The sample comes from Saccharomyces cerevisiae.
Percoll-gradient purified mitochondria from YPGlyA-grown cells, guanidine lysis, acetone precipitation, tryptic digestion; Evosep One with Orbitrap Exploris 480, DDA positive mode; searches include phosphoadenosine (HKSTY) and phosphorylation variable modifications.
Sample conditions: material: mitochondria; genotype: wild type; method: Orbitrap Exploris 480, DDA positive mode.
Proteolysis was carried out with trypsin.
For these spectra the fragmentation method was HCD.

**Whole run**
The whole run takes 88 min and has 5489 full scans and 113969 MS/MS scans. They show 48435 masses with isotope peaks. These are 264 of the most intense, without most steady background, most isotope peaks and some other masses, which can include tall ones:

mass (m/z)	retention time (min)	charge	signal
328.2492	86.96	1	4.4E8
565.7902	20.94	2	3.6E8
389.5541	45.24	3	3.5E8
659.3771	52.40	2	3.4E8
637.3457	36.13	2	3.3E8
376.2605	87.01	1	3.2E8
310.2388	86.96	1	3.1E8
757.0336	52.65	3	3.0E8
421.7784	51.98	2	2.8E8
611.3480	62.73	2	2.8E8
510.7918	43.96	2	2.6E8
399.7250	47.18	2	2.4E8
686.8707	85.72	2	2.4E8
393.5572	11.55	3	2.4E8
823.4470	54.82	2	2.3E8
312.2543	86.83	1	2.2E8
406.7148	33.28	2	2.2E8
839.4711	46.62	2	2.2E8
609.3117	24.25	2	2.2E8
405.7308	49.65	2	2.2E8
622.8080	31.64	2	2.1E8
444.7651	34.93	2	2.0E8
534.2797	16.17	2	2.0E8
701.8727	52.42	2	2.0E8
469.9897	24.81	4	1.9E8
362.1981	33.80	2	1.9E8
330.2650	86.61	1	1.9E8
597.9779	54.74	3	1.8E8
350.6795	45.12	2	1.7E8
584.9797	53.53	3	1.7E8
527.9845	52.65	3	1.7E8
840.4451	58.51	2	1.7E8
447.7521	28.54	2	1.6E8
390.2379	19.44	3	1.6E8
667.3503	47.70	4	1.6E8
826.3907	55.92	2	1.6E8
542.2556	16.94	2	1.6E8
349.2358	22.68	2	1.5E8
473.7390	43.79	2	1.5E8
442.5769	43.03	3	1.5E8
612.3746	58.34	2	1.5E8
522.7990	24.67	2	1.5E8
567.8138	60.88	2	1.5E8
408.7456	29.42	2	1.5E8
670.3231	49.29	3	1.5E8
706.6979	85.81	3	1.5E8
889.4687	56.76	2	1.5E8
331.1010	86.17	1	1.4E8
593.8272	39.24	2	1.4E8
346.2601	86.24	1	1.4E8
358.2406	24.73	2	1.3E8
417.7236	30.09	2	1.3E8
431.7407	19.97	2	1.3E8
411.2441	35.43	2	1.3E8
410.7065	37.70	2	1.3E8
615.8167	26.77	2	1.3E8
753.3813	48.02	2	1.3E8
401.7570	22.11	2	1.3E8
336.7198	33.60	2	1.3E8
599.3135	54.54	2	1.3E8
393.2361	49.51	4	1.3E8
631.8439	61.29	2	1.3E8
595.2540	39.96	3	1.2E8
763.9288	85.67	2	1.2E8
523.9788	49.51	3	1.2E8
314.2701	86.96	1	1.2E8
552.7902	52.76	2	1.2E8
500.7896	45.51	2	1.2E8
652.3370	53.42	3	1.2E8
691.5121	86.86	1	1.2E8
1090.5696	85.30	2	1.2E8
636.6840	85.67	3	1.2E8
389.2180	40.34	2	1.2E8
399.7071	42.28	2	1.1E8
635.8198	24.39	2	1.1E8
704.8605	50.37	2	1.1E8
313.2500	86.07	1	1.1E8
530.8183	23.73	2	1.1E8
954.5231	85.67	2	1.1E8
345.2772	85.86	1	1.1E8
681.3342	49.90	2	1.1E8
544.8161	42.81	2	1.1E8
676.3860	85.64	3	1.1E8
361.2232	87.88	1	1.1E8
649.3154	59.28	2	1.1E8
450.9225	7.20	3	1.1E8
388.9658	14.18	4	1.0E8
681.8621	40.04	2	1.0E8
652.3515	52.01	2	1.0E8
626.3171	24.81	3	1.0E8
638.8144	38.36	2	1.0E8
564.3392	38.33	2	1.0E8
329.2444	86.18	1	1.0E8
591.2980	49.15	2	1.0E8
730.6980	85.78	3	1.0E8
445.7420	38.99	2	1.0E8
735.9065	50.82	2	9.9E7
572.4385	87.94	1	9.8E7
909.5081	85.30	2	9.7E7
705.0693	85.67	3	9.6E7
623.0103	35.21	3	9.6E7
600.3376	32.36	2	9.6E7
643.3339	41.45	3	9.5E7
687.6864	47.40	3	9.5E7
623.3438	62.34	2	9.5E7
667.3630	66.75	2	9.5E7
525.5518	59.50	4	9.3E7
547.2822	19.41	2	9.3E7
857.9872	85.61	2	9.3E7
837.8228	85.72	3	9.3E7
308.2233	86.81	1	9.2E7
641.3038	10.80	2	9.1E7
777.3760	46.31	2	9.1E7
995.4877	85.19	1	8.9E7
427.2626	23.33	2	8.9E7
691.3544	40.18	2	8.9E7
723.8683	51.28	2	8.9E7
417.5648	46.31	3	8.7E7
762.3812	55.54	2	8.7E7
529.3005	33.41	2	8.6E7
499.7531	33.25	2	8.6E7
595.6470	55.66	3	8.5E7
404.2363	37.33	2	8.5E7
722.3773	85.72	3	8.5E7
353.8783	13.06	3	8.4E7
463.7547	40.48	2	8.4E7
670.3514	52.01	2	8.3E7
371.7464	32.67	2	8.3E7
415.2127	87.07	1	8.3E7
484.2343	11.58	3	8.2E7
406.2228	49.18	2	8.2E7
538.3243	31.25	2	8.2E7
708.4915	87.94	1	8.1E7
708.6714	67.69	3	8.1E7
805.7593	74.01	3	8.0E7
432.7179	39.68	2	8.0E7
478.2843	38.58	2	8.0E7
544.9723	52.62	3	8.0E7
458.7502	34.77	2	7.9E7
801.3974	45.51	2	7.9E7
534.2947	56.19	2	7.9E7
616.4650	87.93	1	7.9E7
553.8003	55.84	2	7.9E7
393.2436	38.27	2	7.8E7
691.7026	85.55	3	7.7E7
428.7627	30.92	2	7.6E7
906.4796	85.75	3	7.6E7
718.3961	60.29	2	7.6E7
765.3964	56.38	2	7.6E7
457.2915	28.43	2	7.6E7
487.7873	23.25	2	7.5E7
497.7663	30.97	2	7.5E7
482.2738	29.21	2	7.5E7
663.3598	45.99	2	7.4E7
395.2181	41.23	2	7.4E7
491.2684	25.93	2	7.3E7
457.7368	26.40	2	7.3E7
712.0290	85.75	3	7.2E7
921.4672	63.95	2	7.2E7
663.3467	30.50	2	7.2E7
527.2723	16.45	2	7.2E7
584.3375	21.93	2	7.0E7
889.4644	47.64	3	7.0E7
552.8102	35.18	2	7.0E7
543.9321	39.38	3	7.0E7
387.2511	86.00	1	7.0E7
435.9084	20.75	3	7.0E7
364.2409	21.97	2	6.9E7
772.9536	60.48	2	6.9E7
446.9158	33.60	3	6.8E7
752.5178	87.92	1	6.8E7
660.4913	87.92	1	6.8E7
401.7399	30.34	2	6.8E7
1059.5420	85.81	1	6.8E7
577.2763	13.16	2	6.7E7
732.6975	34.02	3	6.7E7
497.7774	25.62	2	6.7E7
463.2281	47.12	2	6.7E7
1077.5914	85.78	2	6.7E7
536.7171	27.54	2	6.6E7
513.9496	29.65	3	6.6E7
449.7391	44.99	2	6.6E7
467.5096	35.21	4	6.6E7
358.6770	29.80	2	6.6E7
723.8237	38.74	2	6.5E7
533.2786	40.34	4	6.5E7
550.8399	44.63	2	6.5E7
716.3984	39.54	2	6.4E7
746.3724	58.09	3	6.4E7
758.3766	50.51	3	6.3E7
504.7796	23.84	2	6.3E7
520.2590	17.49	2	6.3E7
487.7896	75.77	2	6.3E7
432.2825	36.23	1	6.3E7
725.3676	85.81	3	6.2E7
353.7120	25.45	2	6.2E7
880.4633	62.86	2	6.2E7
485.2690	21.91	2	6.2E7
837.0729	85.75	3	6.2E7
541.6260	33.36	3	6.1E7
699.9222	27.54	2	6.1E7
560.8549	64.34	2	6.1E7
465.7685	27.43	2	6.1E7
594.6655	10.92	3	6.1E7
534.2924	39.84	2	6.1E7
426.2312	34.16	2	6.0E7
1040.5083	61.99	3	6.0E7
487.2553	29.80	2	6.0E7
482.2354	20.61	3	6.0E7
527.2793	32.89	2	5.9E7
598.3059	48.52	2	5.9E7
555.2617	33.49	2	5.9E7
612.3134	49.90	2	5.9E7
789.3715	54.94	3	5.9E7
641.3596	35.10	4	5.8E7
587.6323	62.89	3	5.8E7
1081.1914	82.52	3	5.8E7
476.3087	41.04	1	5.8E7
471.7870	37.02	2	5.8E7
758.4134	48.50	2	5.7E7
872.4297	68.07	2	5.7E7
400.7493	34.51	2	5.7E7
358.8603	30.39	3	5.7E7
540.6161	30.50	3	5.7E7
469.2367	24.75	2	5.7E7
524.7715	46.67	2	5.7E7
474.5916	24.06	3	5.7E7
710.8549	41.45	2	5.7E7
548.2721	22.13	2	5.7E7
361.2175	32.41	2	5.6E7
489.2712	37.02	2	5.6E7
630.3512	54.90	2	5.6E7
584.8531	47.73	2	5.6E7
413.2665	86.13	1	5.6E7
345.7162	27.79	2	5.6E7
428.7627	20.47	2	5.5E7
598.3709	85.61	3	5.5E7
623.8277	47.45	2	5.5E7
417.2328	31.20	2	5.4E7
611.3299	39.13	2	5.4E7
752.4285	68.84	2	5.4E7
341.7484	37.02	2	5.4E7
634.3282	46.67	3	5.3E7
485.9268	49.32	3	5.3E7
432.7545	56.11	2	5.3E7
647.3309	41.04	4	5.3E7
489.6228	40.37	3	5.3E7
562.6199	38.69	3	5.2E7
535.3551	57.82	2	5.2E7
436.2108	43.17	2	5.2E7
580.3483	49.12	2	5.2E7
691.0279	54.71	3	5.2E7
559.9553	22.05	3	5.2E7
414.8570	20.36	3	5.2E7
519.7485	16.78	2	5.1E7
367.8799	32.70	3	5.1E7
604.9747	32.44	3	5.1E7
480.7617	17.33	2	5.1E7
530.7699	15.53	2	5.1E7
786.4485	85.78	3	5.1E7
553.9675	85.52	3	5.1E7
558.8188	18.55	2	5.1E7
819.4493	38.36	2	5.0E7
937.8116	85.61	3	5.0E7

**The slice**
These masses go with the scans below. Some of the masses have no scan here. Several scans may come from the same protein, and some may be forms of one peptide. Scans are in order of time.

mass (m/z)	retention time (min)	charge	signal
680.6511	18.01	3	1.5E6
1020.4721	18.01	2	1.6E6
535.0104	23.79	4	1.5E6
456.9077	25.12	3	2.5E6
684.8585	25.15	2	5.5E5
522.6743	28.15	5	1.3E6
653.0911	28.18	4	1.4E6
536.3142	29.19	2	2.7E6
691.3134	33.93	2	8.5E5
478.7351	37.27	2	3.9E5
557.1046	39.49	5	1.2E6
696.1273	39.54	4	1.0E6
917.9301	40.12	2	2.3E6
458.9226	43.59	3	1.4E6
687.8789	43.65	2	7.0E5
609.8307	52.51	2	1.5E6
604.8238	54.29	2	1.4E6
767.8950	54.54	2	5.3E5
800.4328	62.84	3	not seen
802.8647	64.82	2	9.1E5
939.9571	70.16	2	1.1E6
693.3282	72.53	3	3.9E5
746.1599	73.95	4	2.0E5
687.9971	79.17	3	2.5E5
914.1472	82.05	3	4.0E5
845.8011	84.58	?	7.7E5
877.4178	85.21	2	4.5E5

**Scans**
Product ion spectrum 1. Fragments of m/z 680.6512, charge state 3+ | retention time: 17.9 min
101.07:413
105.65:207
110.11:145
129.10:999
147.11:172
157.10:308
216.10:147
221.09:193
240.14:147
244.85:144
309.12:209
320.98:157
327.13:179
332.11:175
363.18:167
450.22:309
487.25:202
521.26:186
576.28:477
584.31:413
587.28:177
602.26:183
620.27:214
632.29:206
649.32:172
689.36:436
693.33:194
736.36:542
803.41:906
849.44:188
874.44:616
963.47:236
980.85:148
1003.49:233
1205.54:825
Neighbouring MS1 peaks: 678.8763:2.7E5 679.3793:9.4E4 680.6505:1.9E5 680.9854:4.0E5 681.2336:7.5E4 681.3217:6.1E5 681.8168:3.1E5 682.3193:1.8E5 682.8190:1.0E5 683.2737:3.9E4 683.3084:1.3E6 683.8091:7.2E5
ID: QSQFEQSNQNLSQASSEK [0.99]
From: Cytochrome c oxidase assembly protein COX20, mitochondrial (COX20, Q04935)
Fragment ions: 129.10 [y1-H2O], 736.36 [y7], 101.07 [a1], 450.22 [y4], 963.47 [y9], 620.27 [b5], 632.29 [y6-NH3], 849.44 [y8], 521.26 [y5], 602.26 [b5-H2O], 327.13 [b3-NH3], 147.11 [y1], 649.32 [y6], 363.18 [y3], 216.10 [b2]

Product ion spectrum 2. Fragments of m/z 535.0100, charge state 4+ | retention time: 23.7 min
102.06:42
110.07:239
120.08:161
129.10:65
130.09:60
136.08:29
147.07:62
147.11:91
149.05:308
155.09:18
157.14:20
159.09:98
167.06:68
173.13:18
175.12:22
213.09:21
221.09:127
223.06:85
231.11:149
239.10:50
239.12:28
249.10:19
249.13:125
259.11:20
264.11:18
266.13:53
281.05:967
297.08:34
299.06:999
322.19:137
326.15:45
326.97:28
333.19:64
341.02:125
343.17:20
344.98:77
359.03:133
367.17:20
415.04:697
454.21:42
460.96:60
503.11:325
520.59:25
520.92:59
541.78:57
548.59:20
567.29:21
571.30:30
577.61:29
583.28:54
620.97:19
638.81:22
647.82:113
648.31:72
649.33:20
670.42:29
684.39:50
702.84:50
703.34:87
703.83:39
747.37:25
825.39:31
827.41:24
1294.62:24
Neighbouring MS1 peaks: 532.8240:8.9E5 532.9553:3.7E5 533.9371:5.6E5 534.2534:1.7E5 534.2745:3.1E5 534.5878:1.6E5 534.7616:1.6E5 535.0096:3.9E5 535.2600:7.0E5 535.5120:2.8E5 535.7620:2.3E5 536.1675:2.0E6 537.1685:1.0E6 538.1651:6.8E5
ID: EFISTHQPDSSSHLTHWK [0.99]
From: Sigma-like sequence protein 1, mitochondrial (SLS1, P42900)
Fragment ions: 110.07 [immonium H], 120.08 [immonium F], 249.13 [a2], 647.82 [y11^2], 159.09 [immonium W], 147.11 [y1], 703.34 [y12-NH3^2], 129.10 [y1-H2O], 333.19 [y2], 130.09 [y1-NH3], 541.78 [y9^2], 583.28 [y15^3], 702.84 [y12-H2O^2], 684.39 [y5], 326.15 [internal-STH], 102.06 [a1], 454.21 [internal-STHQ], 825.39 [b7-H2O], 571.30 [y4], 520.59 [y13^3], 1294.62 [y11], 638.81 [y11-H2O^2], 367.17 [internal-THQ], 259.11 [b2-H2O], 620.97 [y16^3]

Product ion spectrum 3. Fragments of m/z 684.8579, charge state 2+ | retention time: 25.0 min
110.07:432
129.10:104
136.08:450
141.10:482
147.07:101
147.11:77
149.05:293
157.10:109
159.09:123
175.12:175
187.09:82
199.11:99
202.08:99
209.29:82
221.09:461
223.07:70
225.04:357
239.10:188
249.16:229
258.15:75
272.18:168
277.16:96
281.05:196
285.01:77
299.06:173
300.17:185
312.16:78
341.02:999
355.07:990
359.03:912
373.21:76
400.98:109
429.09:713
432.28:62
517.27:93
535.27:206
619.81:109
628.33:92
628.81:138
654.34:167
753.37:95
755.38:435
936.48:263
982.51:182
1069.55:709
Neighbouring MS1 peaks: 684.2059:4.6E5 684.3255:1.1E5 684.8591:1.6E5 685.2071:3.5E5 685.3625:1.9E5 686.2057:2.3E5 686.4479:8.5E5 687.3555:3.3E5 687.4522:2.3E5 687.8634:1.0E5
ID: IWSNITHENVR [0.99]
From: Sigma-like sequence protein 1, mitochondrial (SLS1, P42900)
Fragment ions: 1069.55 [y9], 755.38 [y6], 110.07 [immonium H], 535.27 [y9^2], 300.17 [b2], 982.51 [y8], 175.12 [y1], 272.18 [a2], 654.34 [y5], 159.09 [immonium W], 619.81 [y10-NH3^2], 517.27 [y4]

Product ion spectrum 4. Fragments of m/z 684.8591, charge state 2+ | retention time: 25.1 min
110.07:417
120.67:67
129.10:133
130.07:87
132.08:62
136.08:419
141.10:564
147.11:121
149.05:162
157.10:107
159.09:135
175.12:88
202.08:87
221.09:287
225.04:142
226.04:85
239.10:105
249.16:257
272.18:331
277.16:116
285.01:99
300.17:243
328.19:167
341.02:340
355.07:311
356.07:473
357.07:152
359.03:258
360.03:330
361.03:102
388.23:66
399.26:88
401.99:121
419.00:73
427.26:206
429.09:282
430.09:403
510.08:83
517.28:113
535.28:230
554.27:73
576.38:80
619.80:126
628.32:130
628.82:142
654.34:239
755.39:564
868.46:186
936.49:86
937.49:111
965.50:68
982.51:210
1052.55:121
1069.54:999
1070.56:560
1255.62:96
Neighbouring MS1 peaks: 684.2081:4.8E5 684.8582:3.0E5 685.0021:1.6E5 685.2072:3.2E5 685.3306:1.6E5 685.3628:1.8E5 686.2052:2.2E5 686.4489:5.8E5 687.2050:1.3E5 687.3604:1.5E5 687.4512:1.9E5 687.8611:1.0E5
Same precursor as scan 3 and at about the same time. The peaks in common include scan 3's b2, y1, y4, y5, y6, y8, y9 and y9^2.
ID: IWSNITHENVR [0.99]
From: Sigma-like sequence protein 1, mitochondrial (SLS1, P42900)
Fragment ions: 1069.54 [y9], 755.39 [y6], 110.07 [immonium H], 272.18 [a2], 300.17 [b2], 654.34 [y5], 535.28 [y9^2], 982.51 [y8], 628.82 [y10^2 M+1], 159.09 [immonium W], 628.32 [y10^2], 619.80 [y10-NH3^2], 517.28 [y4], 1255.62 [y10], 175.12 [y1], 388.23 [y3]

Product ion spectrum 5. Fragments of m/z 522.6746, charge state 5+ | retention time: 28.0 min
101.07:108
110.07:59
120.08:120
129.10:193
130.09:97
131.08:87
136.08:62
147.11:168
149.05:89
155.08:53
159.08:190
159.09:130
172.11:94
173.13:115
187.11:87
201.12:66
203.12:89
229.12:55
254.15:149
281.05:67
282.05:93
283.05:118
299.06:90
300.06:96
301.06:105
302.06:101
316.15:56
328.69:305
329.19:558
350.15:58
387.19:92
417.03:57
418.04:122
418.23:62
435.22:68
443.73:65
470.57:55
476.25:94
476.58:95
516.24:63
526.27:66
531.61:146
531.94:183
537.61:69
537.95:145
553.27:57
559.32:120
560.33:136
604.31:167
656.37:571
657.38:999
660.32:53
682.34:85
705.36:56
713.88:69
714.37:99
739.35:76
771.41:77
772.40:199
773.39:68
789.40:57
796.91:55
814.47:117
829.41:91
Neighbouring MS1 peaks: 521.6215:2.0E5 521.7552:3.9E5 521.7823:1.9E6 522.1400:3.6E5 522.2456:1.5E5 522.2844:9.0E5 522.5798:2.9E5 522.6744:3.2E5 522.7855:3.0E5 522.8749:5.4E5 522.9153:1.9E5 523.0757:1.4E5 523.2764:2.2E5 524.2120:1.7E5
ID: KEKPMLHNVPHDPSLPGQWEAAK [0.90]
From: Cytochrome c oxidase assembly protein COX20, mitochondrial (COX20, Q04935)
Fragment ions: 129.10 [y1-H2O], 147.11 [y1], 604.31 [y5], 159.09 [immonium W], 101.07 [immonium Q], 714.37 [b12^2 M+1], 130.09 [y1-NH3], 476.58 [b12^3 M+1], 476.25 [b12^3], 713.88 [b12^2], 537.61 [b14^3], 435.22 [y8-NH3^2], 201.12 [y2-NH3], 443.73 [y8^2], 418.23 [y4], 110.07 [immonium H], 789.40 [y7], 705.36 [b12-NH3^2], 796.91 [b14-H2O^2]
Probably mixed in: ASLDPPSISR/2 at m/z 521.78, with 159.08 [b2], 387.19 [b4], 559.32 [y5], 656.37 [y6], 771.41 [y7]

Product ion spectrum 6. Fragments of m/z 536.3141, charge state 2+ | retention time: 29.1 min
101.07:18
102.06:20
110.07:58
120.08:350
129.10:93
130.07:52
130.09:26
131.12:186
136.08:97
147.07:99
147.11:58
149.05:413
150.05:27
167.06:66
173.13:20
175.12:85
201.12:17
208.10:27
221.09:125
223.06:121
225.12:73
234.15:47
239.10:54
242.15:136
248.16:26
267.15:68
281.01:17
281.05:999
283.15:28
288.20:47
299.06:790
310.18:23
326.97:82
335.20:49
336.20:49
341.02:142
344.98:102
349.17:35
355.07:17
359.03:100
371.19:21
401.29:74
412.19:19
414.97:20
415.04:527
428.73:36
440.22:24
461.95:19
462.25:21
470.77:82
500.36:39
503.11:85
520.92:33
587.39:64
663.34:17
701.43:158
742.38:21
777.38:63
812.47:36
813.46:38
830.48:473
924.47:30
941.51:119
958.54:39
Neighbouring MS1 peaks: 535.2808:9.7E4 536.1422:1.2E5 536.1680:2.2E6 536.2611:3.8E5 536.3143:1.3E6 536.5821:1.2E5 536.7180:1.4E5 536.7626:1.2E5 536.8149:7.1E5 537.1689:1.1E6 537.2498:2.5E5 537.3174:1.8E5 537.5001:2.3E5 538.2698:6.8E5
ID: LQENSVILR [0.99]
From: Sigma-like sequence protein 1, mitochondrial (SLS1, P42900)
Fragment ions: 830.48 [y7], 701.43 [y6], 242.15 [b2], 941.51 [y8-NH3], 175.12 [y1], 470.77 [y8-H2O^2], 401.29 [y3], 225.12 [b2-NH3], 587.39 [y5], 288.20 [y2], 958.54 [y8], 500.36 [y4], 813.46 [y7-NH3], 812.47 [y7-H2O], 371.19 [b3], 102.06 [immonium E], 101.07 [immonium Q]

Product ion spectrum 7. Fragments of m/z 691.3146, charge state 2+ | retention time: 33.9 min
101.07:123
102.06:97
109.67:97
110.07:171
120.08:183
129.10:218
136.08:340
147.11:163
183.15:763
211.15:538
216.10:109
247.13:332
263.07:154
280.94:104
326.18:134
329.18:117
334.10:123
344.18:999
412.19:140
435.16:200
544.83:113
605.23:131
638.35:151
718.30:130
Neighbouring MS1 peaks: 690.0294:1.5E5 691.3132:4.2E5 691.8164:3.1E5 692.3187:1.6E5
ID: M(ox)DATSTLSSQPLD [0.90]
From: Outer mitochondrial transmembrane helix translocase (MSP1, P28737)
Fragment ions: 344.18 [y3], 247.13 [y2], 435.16 [b4], 263.07 [b2], 326.18 [y3-H2O], 605.23 [b6-H2O], 718.30 [b7-H2O], 101.07 [immonium Q], 334.10 [b3]

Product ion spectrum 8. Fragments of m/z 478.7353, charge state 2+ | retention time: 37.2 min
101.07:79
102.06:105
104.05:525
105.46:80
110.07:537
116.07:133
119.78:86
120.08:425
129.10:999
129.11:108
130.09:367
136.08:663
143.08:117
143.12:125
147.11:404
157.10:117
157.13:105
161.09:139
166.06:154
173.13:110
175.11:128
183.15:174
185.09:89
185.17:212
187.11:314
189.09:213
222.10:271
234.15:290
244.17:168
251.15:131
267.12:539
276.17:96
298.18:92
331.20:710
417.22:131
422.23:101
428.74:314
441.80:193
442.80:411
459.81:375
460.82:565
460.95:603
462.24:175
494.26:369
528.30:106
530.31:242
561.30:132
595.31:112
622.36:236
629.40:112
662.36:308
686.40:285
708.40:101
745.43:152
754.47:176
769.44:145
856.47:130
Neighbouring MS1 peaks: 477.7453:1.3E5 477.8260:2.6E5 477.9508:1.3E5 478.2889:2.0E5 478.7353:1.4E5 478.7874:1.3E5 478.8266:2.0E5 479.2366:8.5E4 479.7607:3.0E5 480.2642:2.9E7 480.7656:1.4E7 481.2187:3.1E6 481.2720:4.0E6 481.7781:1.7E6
ID: MYSLMPSK [0.98]
From: Sigma-like sequence protein 1, mitochondrial (SLS1, P42900)
Fragment ions: 129.10 [y1-H2O], 331.20 [y3], 136.08 [immonium Y], 267.12 [a2], 104.05 [immonium M], 147.11 [y1], 130.09 [y1-NH3], 662.36 [y6], 234.15 [y2], 462.24 [y4]

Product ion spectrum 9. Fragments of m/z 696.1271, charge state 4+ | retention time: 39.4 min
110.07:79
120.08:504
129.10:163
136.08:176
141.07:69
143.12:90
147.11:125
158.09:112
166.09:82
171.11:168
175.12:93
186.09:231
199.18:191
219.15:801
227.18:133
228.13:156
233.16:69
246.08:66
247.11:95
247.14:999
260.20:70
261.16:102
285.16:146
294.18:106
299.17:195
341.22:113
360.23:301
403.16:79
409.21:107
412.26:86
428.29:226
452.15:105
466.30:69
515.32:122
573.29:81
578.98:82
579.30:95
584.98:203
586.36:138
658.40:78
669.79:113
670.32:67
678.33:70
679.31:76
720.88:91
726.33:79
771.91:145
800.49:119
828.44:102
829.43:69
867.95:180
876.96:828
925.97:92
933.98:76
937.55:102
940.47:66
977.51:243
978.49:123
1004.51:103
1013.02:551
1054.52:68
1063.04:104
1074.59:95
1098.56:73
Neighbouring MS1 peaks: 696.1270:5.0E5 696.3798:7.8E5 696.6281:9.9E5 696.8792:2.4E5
ID: VFLLNAVASNPNTTQHHHTIASPALK [0.99]
From: Sigma-like sequence protein 1, mitochondrial (SLS1, P42900)
Fragment ions: 247.14 [b2], 876.96 [y16^2], 219.15 [a2], 1013.02 [y19^2], 120.08 [immonium F], 360.23 [b3], 977.51 [y18^2], 186.09 [internal-NA], 428.29 [y4], 584.98 [y16^3], 299.17 [internal-LNA], 199.18 [internal-LL-CO], 867.95 [y16-H2O^2], 171.11 [internal-AV], 129.10 [y1-H2O], 228.13 [internal-LN], 285.16 [internal-NAV], 586.36 [y6], 227.18 [internal-LL], 147.11 [y1], 515.32 [y5], 800.49 [y8], 341.22 [y7-H2O^2], 158.09 [internal-NA-CO], 1004.51 [y19-NH3^2], 261.16 [internal-FL], 828.44 [y15^2], 937.55 [y9], 1074.59 [y10], 720.88 [y13^2], 143.12 [internal-AV-CO], 412.26 [internal-LLNA], 110.07 [immonium H], 658.40 [b6], 933.98 [y17^2], 1098.56 [b20^2], 260.20 [y2], 233.16 [internal-FL-CO]

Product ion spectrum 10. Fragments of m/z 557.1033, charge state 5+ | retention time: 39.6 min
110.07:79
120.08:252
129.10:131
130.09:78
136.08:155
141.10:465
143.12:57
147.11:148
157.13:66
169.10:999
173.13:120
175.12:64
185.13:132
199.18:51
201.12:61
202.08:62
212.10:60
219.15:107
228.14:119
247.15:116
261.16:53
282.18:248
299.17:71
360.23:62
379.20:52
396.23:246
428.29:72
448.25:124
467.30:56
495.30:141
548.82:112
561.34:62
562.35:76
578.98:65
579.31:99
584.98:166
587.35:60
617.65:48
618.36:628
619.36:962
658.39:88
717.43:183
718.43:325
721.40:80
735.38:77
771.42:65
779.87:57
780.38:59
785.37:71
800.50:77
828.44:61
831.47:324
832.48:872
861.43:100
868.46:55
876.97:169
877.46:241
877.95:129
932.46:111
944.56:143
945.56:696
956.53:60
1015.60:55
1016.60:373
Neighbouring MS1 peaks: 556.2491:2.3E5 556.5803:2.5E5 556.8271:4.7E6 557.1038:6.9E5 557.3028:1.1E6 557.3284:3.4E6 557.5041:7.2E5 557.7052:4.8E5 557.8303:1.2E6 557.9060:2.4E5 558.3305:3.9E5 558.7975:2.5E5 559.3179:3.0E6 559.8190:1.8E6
The same neutral mass as scan 9, at another charge and at about the same time. The peaks in common include scan 9's b3, b6, y1, y4, y8, y15^2, y16^2 and y16^3.
ID: VFLLNAVASNPNTTQHHHTIASPALK [0.90]
From: Sigma-like sequence protein 1, mitochondrial (SLS1, P42900)
Fragment ions: 120.08 [immonium F], 877.46 [y16^2 M+1], 876.97 [y16^2], 584.98 [y16^3], 147.11 [y1], 129.10 [y1-H2O], 247.15 [b2], 219.15 [a2], 658.39 [b6], 110.07 [immonium H], 130.09 [y1-NH3], 800.50 [y8], 428.29 [y4], 771.42 [y14^2], 360.23 [b3], 828.44 [y15^2], 587.35 [b5], 868.46 [y16-NH3^2]

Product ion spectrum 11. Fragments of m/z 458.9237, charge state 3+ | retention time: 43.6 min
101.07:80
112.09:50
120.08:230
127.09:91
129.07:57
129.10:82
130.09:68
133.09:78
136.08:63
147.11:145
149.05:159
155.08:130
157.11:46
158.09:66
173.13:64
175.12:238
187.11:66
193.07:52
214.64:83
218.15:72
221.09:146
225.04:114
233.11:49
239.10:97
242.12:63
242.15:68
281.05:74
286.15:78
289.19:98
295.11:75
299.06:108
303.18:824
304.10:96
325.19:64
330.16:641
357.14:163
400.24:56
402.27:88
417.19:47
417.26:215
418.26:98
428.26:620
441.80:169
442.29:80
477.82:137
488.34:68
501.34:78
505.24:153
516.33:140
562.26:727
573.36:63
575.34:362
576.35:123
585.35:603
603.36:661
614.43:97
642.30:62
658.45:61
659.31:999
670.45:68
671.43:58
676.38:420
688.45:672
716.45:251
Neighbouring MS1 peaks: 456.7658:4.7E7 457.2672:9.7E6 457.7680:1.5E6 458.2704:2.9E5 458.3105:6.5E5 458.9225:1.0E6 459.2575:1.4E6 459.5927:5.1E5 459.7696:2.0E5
ID: RFLVSLPGSDQR [0.99]
From: Outer mitochondrial transmembrane helix translocase (MSP1, P28737)
Fragment ions: 659.31 [y6], 303.18 [y2], 562.26 [y5], 688.45 [a6], 603.36 [b5], 330.16 [y6^2], 585.35 [b5-H2O], 716.45 [b6], 175.12 [y1], 120.08 [immonium F], 417.26 [b3], 357.14 [internal-PGSD], 505.24 [y4], 516.33 [b4], 155.08 [internal-PG], 127.09 [internal-PG-CO], 101.07 [immonium Q], 286.15 [y2-NH3], 488.34 [a4], 158.09 [y1-NH3], 187.11 [internal-VS], 242.12 [internal-PGS], 400.24 [b3-NH3], 112.09 [immonium R-NH3], 157.11 [y1-H2O]

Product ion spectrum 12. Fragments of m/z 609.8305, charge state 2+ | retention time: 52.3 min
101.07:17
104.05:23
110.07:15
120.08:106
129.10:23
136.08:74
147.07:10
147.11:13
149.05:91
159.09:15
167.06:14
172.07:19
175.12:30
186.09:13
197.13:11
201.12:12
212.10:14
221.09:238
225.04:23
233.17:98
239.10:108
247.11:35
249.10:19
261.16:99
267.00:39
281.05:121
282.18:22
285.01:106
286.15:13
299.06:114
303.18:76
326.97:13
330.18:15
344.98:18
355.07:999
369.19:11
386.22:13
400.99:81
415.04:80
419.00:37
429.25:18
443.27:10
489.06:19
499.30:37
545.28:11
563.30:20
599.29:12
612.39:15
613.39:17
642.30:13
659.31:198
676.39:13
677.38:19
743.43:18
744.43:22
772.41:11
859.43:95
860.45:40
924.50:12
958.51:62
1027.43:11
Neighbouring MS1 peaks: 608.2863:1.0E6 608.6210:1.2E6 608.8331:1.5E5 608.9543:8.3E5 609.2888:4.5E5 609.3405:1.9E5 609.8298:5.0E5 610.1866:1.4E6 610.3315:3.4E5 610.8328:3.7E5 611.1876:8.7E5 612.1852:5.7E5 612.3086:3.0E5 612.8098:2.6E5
Against scan 11, the neutral mass is about 156.10 Da lighter. The peaks in common include that scan's y1, y2 and y6. Moved by the same mass: that scan's b3 to 261.16 (b2 here).
ID: FLVSLPGSDQR [0.99]
From: Outer mitochondrial transmembrane helix translocase (MSP1, P28737)
Fragment ions: 659.31 [y6], 120.08 [immonium F], 261.16 [b2], 233.17 [a2], 859.43 [y8], 303.18 [y2], 958.51 [y9], 175.12 [y1], 429.25 [b4-H2O], 101.07 [immonium Q], 286.15 [y2-NH3]

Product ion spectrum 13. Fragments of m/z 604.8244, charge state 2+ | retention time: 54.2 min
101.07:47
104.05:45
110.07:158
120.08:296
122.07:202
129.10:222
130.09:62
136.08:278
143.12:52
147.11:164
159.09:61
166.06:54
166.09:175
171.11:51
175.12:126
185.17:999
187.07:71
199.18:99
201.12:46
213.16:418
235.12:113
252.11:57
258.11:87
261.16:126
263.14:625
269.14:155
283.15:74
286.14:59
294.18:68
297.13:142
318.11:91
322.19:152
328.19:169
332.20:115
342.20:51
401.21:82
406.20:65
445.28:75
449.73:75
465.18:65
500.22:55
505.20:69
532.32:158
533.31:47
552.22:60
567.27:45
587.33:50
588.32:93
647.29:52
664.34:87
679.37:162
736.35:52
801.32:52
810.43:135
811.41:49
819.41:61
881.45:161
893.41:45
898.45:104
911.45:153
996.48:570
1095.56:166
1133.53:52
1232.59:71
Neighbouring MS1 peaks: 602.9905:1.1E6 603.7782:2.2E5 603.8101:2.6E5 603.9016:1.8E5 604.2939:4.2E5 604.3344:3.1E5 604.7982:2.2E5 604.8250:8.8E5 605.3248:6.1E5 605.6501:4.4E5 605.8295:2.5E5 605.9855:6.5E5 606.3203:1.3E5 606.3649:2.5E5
ID: IVDAMFSLANK [0.99]
From: Outer mitochondrial transmembrane helix translocase (MSP1, P28737)
Fragment ions: 185.17 [a2], 996.48 [y9], 213.16 [b2], 120.08 [immonium F], 129.10 [y1-H2O], 328.19 [b3], 1095.56 [y10], 147.11 [y1], 679.37 [y6], 881.45 [y8], 532.32 [y5], 810.43 [y7], 261.16 [y2], 332.20 [y3], 318.11 [internal-DAM], 445.28 [y4], 187.07 [internal-DA], 465.18 [internal-DAMF], 130.09 [y1-NH3], 286.14 [internal-VDA], 201.12 [internal-SL], 104.05 [immonium M]

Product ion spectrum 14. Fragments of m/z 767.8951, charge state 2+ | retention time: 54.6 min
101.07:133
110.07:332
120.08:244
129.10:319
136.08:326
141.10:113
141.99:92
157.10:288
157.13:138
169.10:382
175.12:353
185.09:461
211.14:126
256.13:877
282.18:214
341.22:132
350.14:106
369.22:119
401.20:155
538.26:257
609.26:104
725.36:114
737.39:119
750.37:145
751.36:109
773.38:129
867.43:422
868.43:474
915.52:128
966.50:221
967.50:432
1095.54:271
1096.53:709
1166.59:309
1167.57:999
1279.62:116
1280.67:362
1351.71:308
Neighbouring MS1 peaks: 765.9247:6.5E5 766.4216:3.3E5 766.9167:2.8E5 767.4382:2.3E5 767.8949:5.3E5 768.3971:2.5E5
ID: SPALAEVTLDAYER [0.99]
From: Outer mitochondrial transmembrane helix translocase (MSP1, P28737)
Fragment ions: 256.13 [b3], 185.09 [b2], 867.43 [y7], 175.12 [y1], 136.08 [immonium Y], 1166.59 [y10], 157.10 [a2], 1095.54 [y9], 538.26 [y4], 966.50 [y8], 282.18 [internal-PAL], 341.22 [a4], 369.22 [b4], 350.14 [internal-DAY]

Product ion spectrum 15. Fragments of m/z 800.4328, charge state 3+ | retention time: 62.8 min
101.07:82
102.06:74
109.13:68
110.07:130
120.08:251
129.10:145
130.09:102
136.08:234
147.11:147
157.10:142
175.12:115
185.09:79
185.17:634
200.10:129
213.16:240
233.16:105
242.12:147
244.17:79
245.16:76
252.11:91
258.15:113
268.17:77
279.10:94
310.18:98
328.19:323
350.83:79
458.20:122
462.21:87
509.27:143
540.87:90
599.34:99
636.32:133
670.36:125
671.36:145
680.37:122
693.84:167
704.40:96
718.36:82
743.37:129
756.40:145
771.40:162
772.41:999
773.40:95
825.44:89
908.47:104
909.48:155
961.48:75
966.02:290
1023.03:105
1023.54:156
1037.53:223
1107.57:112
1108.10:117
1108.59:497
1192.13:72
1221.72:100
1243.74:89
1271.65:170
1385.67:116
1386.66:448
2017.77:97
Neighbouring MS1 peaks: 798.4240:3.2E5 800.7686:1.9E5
ID: SPGLNPALTLPRPNEFVSTNFK [0.90]
From: A-factor-processing enzyme (STE23, Q06010)
Fragment ions: 966.02 [y17^2], 120.08 [immonium F], 147.11 [y1], 242.12 [b3], 129.10 [y1-H2O], 509.27 [y4], 157.10 [a2], 1108.10 [y20^2], 1023.03 [y18^2], 130.09 [y1-NH3], 825.44 [y14^2], 718.36 [y12^2], 185.09 [b2], 102.06 [immonium E]

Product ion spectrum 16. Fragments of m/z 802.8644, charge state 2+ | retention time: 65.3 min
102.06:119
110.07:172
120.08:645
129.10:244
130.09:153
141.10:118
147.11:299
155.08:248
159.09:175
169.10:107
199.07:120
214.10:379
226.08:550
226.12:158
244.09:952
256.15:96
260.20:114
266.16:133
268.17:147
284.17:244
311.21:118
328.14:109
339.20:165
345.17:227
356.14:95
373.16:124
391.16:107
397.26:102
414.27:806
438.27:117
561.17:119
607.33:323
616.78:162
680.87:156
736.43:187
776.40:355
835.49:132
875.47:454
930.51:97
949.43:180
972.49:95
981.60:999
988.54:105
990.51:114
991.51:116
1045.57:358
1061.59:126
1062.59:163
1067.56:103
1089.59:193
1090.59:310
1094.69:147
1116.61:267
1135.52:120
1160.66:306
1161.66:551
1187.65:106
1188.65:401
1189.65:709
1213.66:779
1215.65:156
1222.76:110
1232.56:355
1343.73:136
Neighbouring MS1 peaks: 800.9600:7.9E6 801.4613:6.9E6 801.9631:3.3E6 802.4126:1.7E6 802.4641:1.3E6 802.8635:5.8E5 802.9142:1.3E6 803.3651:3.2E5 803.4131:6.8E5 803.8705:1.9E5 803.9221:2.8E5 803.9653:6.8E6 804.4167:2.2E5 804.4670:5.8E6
ID: WWPWSNQTEDQK [0.90]
From: Cytochrome c oxidase assembly protein COX20, mitochondrial (COX20, Q04935)
Fragment ions: 1232.56 [y10], 147.11 [y1], 129.10 [y1-H2O], 345.17 [a2], 949.43 [y8], 159.09 [immonium W], 616.78 [y10^2], 130.09 [y1-NH3], 102.06 [immonium E]

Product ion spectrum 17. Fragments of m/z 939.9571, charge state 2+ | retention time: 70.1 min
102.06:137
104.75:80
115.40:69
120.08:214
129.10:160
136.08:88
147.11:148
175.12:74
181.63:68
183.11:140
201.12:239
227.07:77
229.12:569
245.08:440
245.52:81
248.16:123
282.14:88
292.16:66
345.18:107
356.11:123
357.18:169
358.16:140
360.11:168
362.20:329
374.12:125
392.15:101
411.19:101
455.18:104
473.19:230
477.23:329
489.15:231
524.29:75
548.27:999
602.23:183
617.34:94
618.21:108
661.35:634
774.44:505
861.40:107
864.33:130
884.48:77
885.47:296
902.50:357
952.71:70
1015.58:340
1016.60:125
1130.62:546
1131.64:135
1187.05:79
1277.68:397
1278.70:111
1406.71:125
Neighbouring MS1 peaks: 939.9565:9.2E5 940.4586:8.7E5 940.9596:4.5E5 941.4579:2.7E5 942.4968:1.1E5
ID: LDEDEFDLQLIADNTK [0.99]
From: Outer mitochondrial transmembrane helix translocase (MSP1, P28737)
Fragment ions: 548.27 [y5], 661.35 [y6], 229.12 [b2], 1130.62 [y10], 774.44 [y7], 245.08 [internal-DE], 1277.68 [y11], 902.50 [y8], 1015.58 [y9], 362.20 [y3], 477.23 [y4], 885.47 [y8-NH3], 201.12 [a2], 473.19 [b4], 120.08 [immonium F], 602.23 [b5], 357.18 [internal-DLQ], 360.11 [internal-DED], 129.10 [y1-H2O], 147.11 [y1], 358.16 [b3], 102.06 [immonium E], 864.33 [b7], 374.12 [internal-EDE], 1406.71 [y12], 248.16 [y2], 356.11 [internal-EDE-H2O], 345.18 [y3-NH3], 455.18 [b4-H2O], 392.15 [internal-DEF], 227.07 [internal-DE-H2O], 884.48 [y8-H2O]

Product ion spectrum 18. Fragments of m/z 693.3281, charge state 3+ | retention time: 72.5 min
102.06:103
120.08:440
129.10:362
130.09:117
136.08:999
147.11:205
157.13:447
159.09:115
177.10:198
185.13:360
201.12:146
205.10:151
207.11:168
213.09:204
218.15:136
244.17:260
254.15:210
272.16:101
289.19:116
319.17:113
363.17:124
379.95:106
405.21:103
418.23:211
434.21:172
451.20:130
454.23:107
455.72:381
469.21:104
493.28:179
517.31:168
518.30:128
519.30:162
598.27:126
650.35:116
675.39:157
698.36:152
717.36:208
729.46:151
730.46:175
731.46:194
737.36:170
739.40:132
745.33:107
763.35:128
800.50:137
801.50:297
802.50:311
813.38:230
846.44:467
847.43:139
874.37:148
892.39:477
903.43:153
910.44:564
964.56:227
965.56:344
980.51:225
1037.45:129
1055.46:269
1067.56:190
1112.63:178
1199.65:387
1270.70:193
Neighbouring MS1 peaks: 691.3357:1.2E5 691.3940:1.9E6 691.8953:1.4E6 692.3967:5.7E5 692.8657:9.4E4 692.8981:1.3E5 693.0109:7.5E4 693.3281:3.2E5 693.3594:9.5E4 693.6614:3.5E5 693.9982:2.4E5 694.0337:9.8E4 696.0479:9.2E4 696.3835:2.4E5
ID: ETHTFFEYLPDLQM(ox)YK [0.99]
From: Sigma-like sequence protein 1, mitochondrial (SLS1, P42900)
Fragment ions: 136.08 [immonium Y], 910.44 [y7], 892.39 [b7], 846.44 [y7-CH4SO], 120.08 [immonium F], 455.72 [y7^2], 129.10 [y1-H2O], 1055.46 [b8], 813.38 [y6], 147.11 [y1], 213.09 [b2-H2O], 698.36 [y5], 874.37 [b7-H2O], 451.20 [b4-H2O], 1037.45 [b8-H2O], 763.35 [b6], 598.27 [b5-H2O], 130.09 [y1-NH3], 454.23 [internal-PDLQ], 745.33 [b6-H2O], 469.21 [b4], 102.06 [a1]

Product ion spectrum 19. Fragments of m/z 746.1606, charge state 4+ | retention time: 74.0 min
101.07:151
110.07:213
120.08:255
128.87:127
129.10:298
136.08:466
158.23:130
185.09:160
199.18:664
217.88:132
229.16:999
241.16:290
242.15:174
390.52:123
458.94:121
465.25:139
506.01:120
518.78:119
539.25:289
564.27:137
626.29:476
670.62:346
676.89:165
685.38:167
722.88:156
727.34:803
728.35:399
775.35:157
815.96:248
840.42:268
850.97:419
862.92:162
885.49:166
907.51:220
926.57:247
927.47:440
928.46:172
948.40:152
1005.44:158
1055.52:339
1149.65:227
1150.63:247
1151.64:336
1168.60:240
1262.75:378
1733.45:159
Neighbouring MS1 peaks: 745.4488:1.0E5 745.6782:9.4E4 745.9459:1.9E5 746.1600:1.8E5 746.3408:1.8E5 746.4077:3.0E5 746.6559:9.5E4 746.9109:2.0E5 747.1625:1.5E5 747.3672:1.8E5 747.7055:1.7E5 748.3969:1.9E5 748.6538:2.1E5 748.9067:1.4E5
ID: LKKPTSASLPSLEYNALLQSLTSSYNR [0.90]
From: Sigma-like sequence protein 1, mitochondrial (SLS1, P42900)
Fragment ions: 727.34 [y6], 626.29 [y5], 136.08 [immonium Y], 927.47 [y8], 850.97 [b16^2], 1055.52 [y9], 539.25 [y4], 840.42 [y7], 926.57 [b9], 1168.60 [y10], 907.51 [b17^2], 676.89 [b13^2], 101.07 [immonium Q]

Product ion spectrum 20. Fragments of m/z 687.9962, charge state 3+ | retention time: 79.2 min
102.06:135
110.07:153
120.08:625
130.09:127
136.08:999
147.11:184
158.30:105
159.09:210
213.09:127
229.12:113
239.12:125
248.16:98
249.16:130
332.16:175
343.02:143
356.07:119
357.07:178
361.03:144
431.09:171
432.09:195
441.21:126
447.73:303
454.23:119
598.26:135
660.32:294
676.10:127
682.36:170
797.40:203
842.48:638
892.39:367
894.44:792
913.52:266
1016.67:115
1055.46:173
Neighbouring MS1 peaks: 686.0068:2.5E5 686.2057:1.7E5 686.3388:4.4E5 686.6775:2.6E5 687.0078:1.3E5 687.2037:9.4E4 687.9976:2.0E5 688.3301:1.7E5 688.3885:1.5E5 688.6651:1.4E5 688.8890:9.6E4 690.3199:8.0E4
Compared with scan 18, this peptide measures about 16.00 Da lighter. The peaks in common include scan 18's b7, b8 and y1. Moved by the same mass, divided by the ion's charge: scan 18's y5 to 682.36, y6 to 797.40, y7 to 894.44, y7^2 to 447.73.
ID: ETHTFFEYLPDLQMYK [0.90]
From: Sigma-like sequence protein 1, mitochondrial (SLS1, P42900)
Fragment ions: 136.08 [immonium Y], 894.44 [y7], 120.08 [immonium F], 892.39 [b7], 447.73 [y7^2], 797.40 [y6], 147.11 [y1], 1055.46 [b8], 682.36 [y5], 110.07 [immonium H], 102.06 [a1], 598.26 [b5-H2O], 130.09 [y1-NH3], 213.09 [b2-H2O], 239.12 [internal-TH], 454.23 [internal-PDLQ], 229.12 [internal-DL]

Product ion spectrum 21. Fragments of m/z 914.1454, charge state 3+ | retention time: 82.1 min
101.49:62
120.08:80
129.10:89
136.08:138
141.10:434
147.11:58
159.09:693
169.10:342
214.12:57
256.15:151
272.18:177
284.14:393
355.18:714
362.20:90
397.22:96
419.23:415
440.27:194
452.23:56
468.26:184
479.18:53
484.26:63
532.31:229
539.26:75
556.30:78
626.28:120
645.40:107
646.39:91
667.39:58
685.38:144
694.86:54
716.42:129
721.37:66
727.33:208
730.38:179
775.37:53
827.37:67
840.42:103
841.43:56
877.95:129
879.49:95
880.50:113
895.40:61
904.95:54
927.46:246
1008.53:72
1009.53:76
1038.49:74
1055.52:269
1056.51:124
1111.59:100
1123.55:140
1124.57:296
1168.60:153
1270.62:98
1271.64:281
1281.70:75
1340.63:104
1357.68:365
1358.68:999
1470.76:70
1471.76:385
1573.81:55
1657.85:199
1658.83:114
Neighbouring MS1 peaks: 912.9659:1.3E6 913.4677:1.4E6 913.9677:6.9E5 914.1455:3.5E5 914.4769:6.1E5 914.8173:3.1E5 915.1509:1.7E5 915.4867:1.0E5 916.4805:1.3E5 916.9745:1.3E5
Compared with scan 19, the neutral mass is about 241.20 Da lighter. Shared peaks include that scan's y4, y5, y6, y7, y8, y9 and y10. Moved by the same mass, divided by the ion's charge: that scan's b9 to 685.38 (b7 here), b13^2 to 556.30 (b11^2 here), b16^2 to 730.38 (b14^2 here).
ID: KPTSASLPSLEYNALLQSLTSSYNR [0.99]
From: Sigma-like sequence protein 1, mitochondrial (SLS1, P42900)
Fragment ions: 1055.52 [y9], 927.46 [y8], 727.33 [y6], 730.38 [b14^2], 1168.60 [y10], 685.38 [b7], 136.08 [immonium Y], 626.28 [y5], 840.42 [y7], 1111.59 [b11], 556.30 [b11^2], 539.26 [y4], 1281.70 [y11], 1038.49 [y9-NH3], 721.37 [b14-H2O^2], 667.39 [b7-H2O], 452.23 [y3], 694.86 [b13^2]
Probably mixed in: APWISFDEYALIGGGTK/2 at m/z 912.97, with 147.11 [y1], 169.10 [b2], 355.18 [b3], 362.20 [y4], 419.23 [y5], 468.26 [b4], 532.31 [y6], 645.40 [y7], 879.49 [y9], 1470.76 [y14]

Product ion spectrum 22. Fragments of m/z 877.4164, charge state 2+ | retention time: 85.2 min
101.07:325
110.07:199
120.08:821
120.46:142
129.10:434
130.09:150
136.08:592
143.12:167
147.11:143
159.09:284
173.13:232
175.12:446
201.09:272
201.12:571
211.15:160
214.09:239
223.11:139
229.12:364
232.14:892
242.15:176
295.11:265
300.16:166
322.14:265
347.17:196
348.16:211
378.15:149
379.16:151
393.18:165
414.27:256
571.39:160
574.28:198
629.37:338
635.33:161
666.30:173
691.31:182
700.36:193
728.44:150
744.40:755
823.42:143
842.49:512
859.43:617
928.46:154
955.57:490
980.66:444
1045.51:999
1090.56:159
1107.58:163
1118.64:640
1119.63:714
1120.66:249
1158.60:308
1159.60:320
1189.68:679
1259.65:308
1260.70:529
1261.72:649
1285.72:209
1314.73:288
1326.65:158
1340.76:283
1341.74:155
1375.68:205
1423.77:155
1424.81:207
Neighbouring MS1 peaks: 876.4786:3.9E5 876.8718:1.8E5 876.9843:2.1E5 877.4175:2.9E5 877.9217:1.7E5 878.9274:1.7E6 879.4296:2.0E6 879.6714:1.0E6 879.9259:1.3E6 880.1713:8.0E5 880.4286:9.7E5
ID: AEFM(ox)TLWDGLLNN(deam)GR [0.98]
From: Outer mitochondrial transmembrane helix translocase (MSP1, P28737)
Fragment ions: 1045.51 [y9], 232.14 [y2], 120.08 [immonium F], 744.40 [y7], 859.43 [y8], 175.12 [y1], 1159.60 [y10 M+1], 1158.60 [y10], 1259.65 [y11], 159.09 [immonium W], 201.09 [b2], 348.16 [b3], 347.17 [y3], 691.31 [b6-H2O]

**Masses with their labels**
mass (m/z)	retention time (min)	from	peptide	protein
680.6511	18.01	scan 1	QSQFEQSNQNLSQASSEK	COX20
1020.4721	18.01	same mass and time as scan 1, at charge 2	QSQFEQSNQNLSQASSEK	COX20
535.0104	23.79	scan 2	EFISTHQPDSSSHLTHWK	SLS1
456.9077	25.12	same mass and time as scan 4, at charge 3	IWSNITHENVR	SLS1
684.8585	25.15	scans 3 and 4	IWSNITHENVR	SLS1
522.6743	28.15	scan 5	KEKPMLHNVPHDPSLPGQWEAAK	COX20
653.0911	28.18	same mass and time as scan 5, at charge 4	KEKPMLHNVPHDPSLPGQWEAAK	COX20
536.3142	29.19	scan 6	LQENSVILR	SLS1
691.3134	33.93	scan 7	M(ox)DATSTLSSQPLD	MSP1
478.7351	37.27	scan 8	MYSLMPSK	SLS1
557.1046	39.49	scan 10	VFLLNAVASNPNTTQHHHTIASPALK	SLS1
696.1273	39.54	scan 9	VFLLNAVASNPNTTQHHHTIASPALK	SLS1
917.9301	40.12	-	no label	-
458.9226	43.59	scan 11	RFLVSLPGSDQR	MSP1
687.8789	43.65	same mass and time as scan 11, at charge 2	RFLVSLPGSDQR	MSP1
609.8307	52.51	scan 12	FLVSLPGSDQR	MSP1
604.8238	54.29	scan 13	IVDAMFSLANK	MSP1
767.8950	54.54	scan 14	SPALAEVTLDAYER	MSP1
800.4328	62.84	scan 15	SPGLNPALTLPRPNEFVSTNFK	STE23
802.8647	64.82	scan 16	WWPWSNQTEDQK	COX20
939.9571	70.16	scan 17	LDEDEFDLQLIADNTK	MSP1
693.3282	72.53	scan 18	ETHTFFEYLPDLQM(ox)YK	SLS1
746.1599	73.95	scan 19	LKKPTSASLPSLEYNALLQSLTSSYNR	SLS1
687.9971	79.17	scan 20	ETHTFFEYLPDLQMYK	SLS1
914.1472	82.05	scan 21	KPTSASLPSLEYNALLQSLTSSYNR	SLS1
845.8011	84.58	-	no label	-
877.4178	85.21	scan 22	AEFM(ox)TLWDGLLNN(deam)GR	MSP1

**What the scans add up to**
- Scans 1, 5 and 16: 3 peptides of Cytochrome c oxidase assembly protein COX20, mitochondrial (COX20, Q04935). These scans cover residues 3-14, 156-178 and 182-199 of its 205 residues.
- Scans 2, 3, 4, 6, 8, 9, 10, 18, 19, 20 and 21: 8 peptides of Sigma-like sequence protein 1, mitochondrial (SLS1, P42900). These scans cover residues 97-123, 128-145, 237-255, 264-279, 293-318 and 498-506 of its 643 residues.
- Scans 7, 11, 12, 13, 14, 17 and 22: 7 peptides of Outer mitochondrial transmembrane helix translocase (MSP1, P28737). These scans cover residues 61-74, 173-183, 214-228, 252-263, 276-291 and 350-362 of its 362 residues.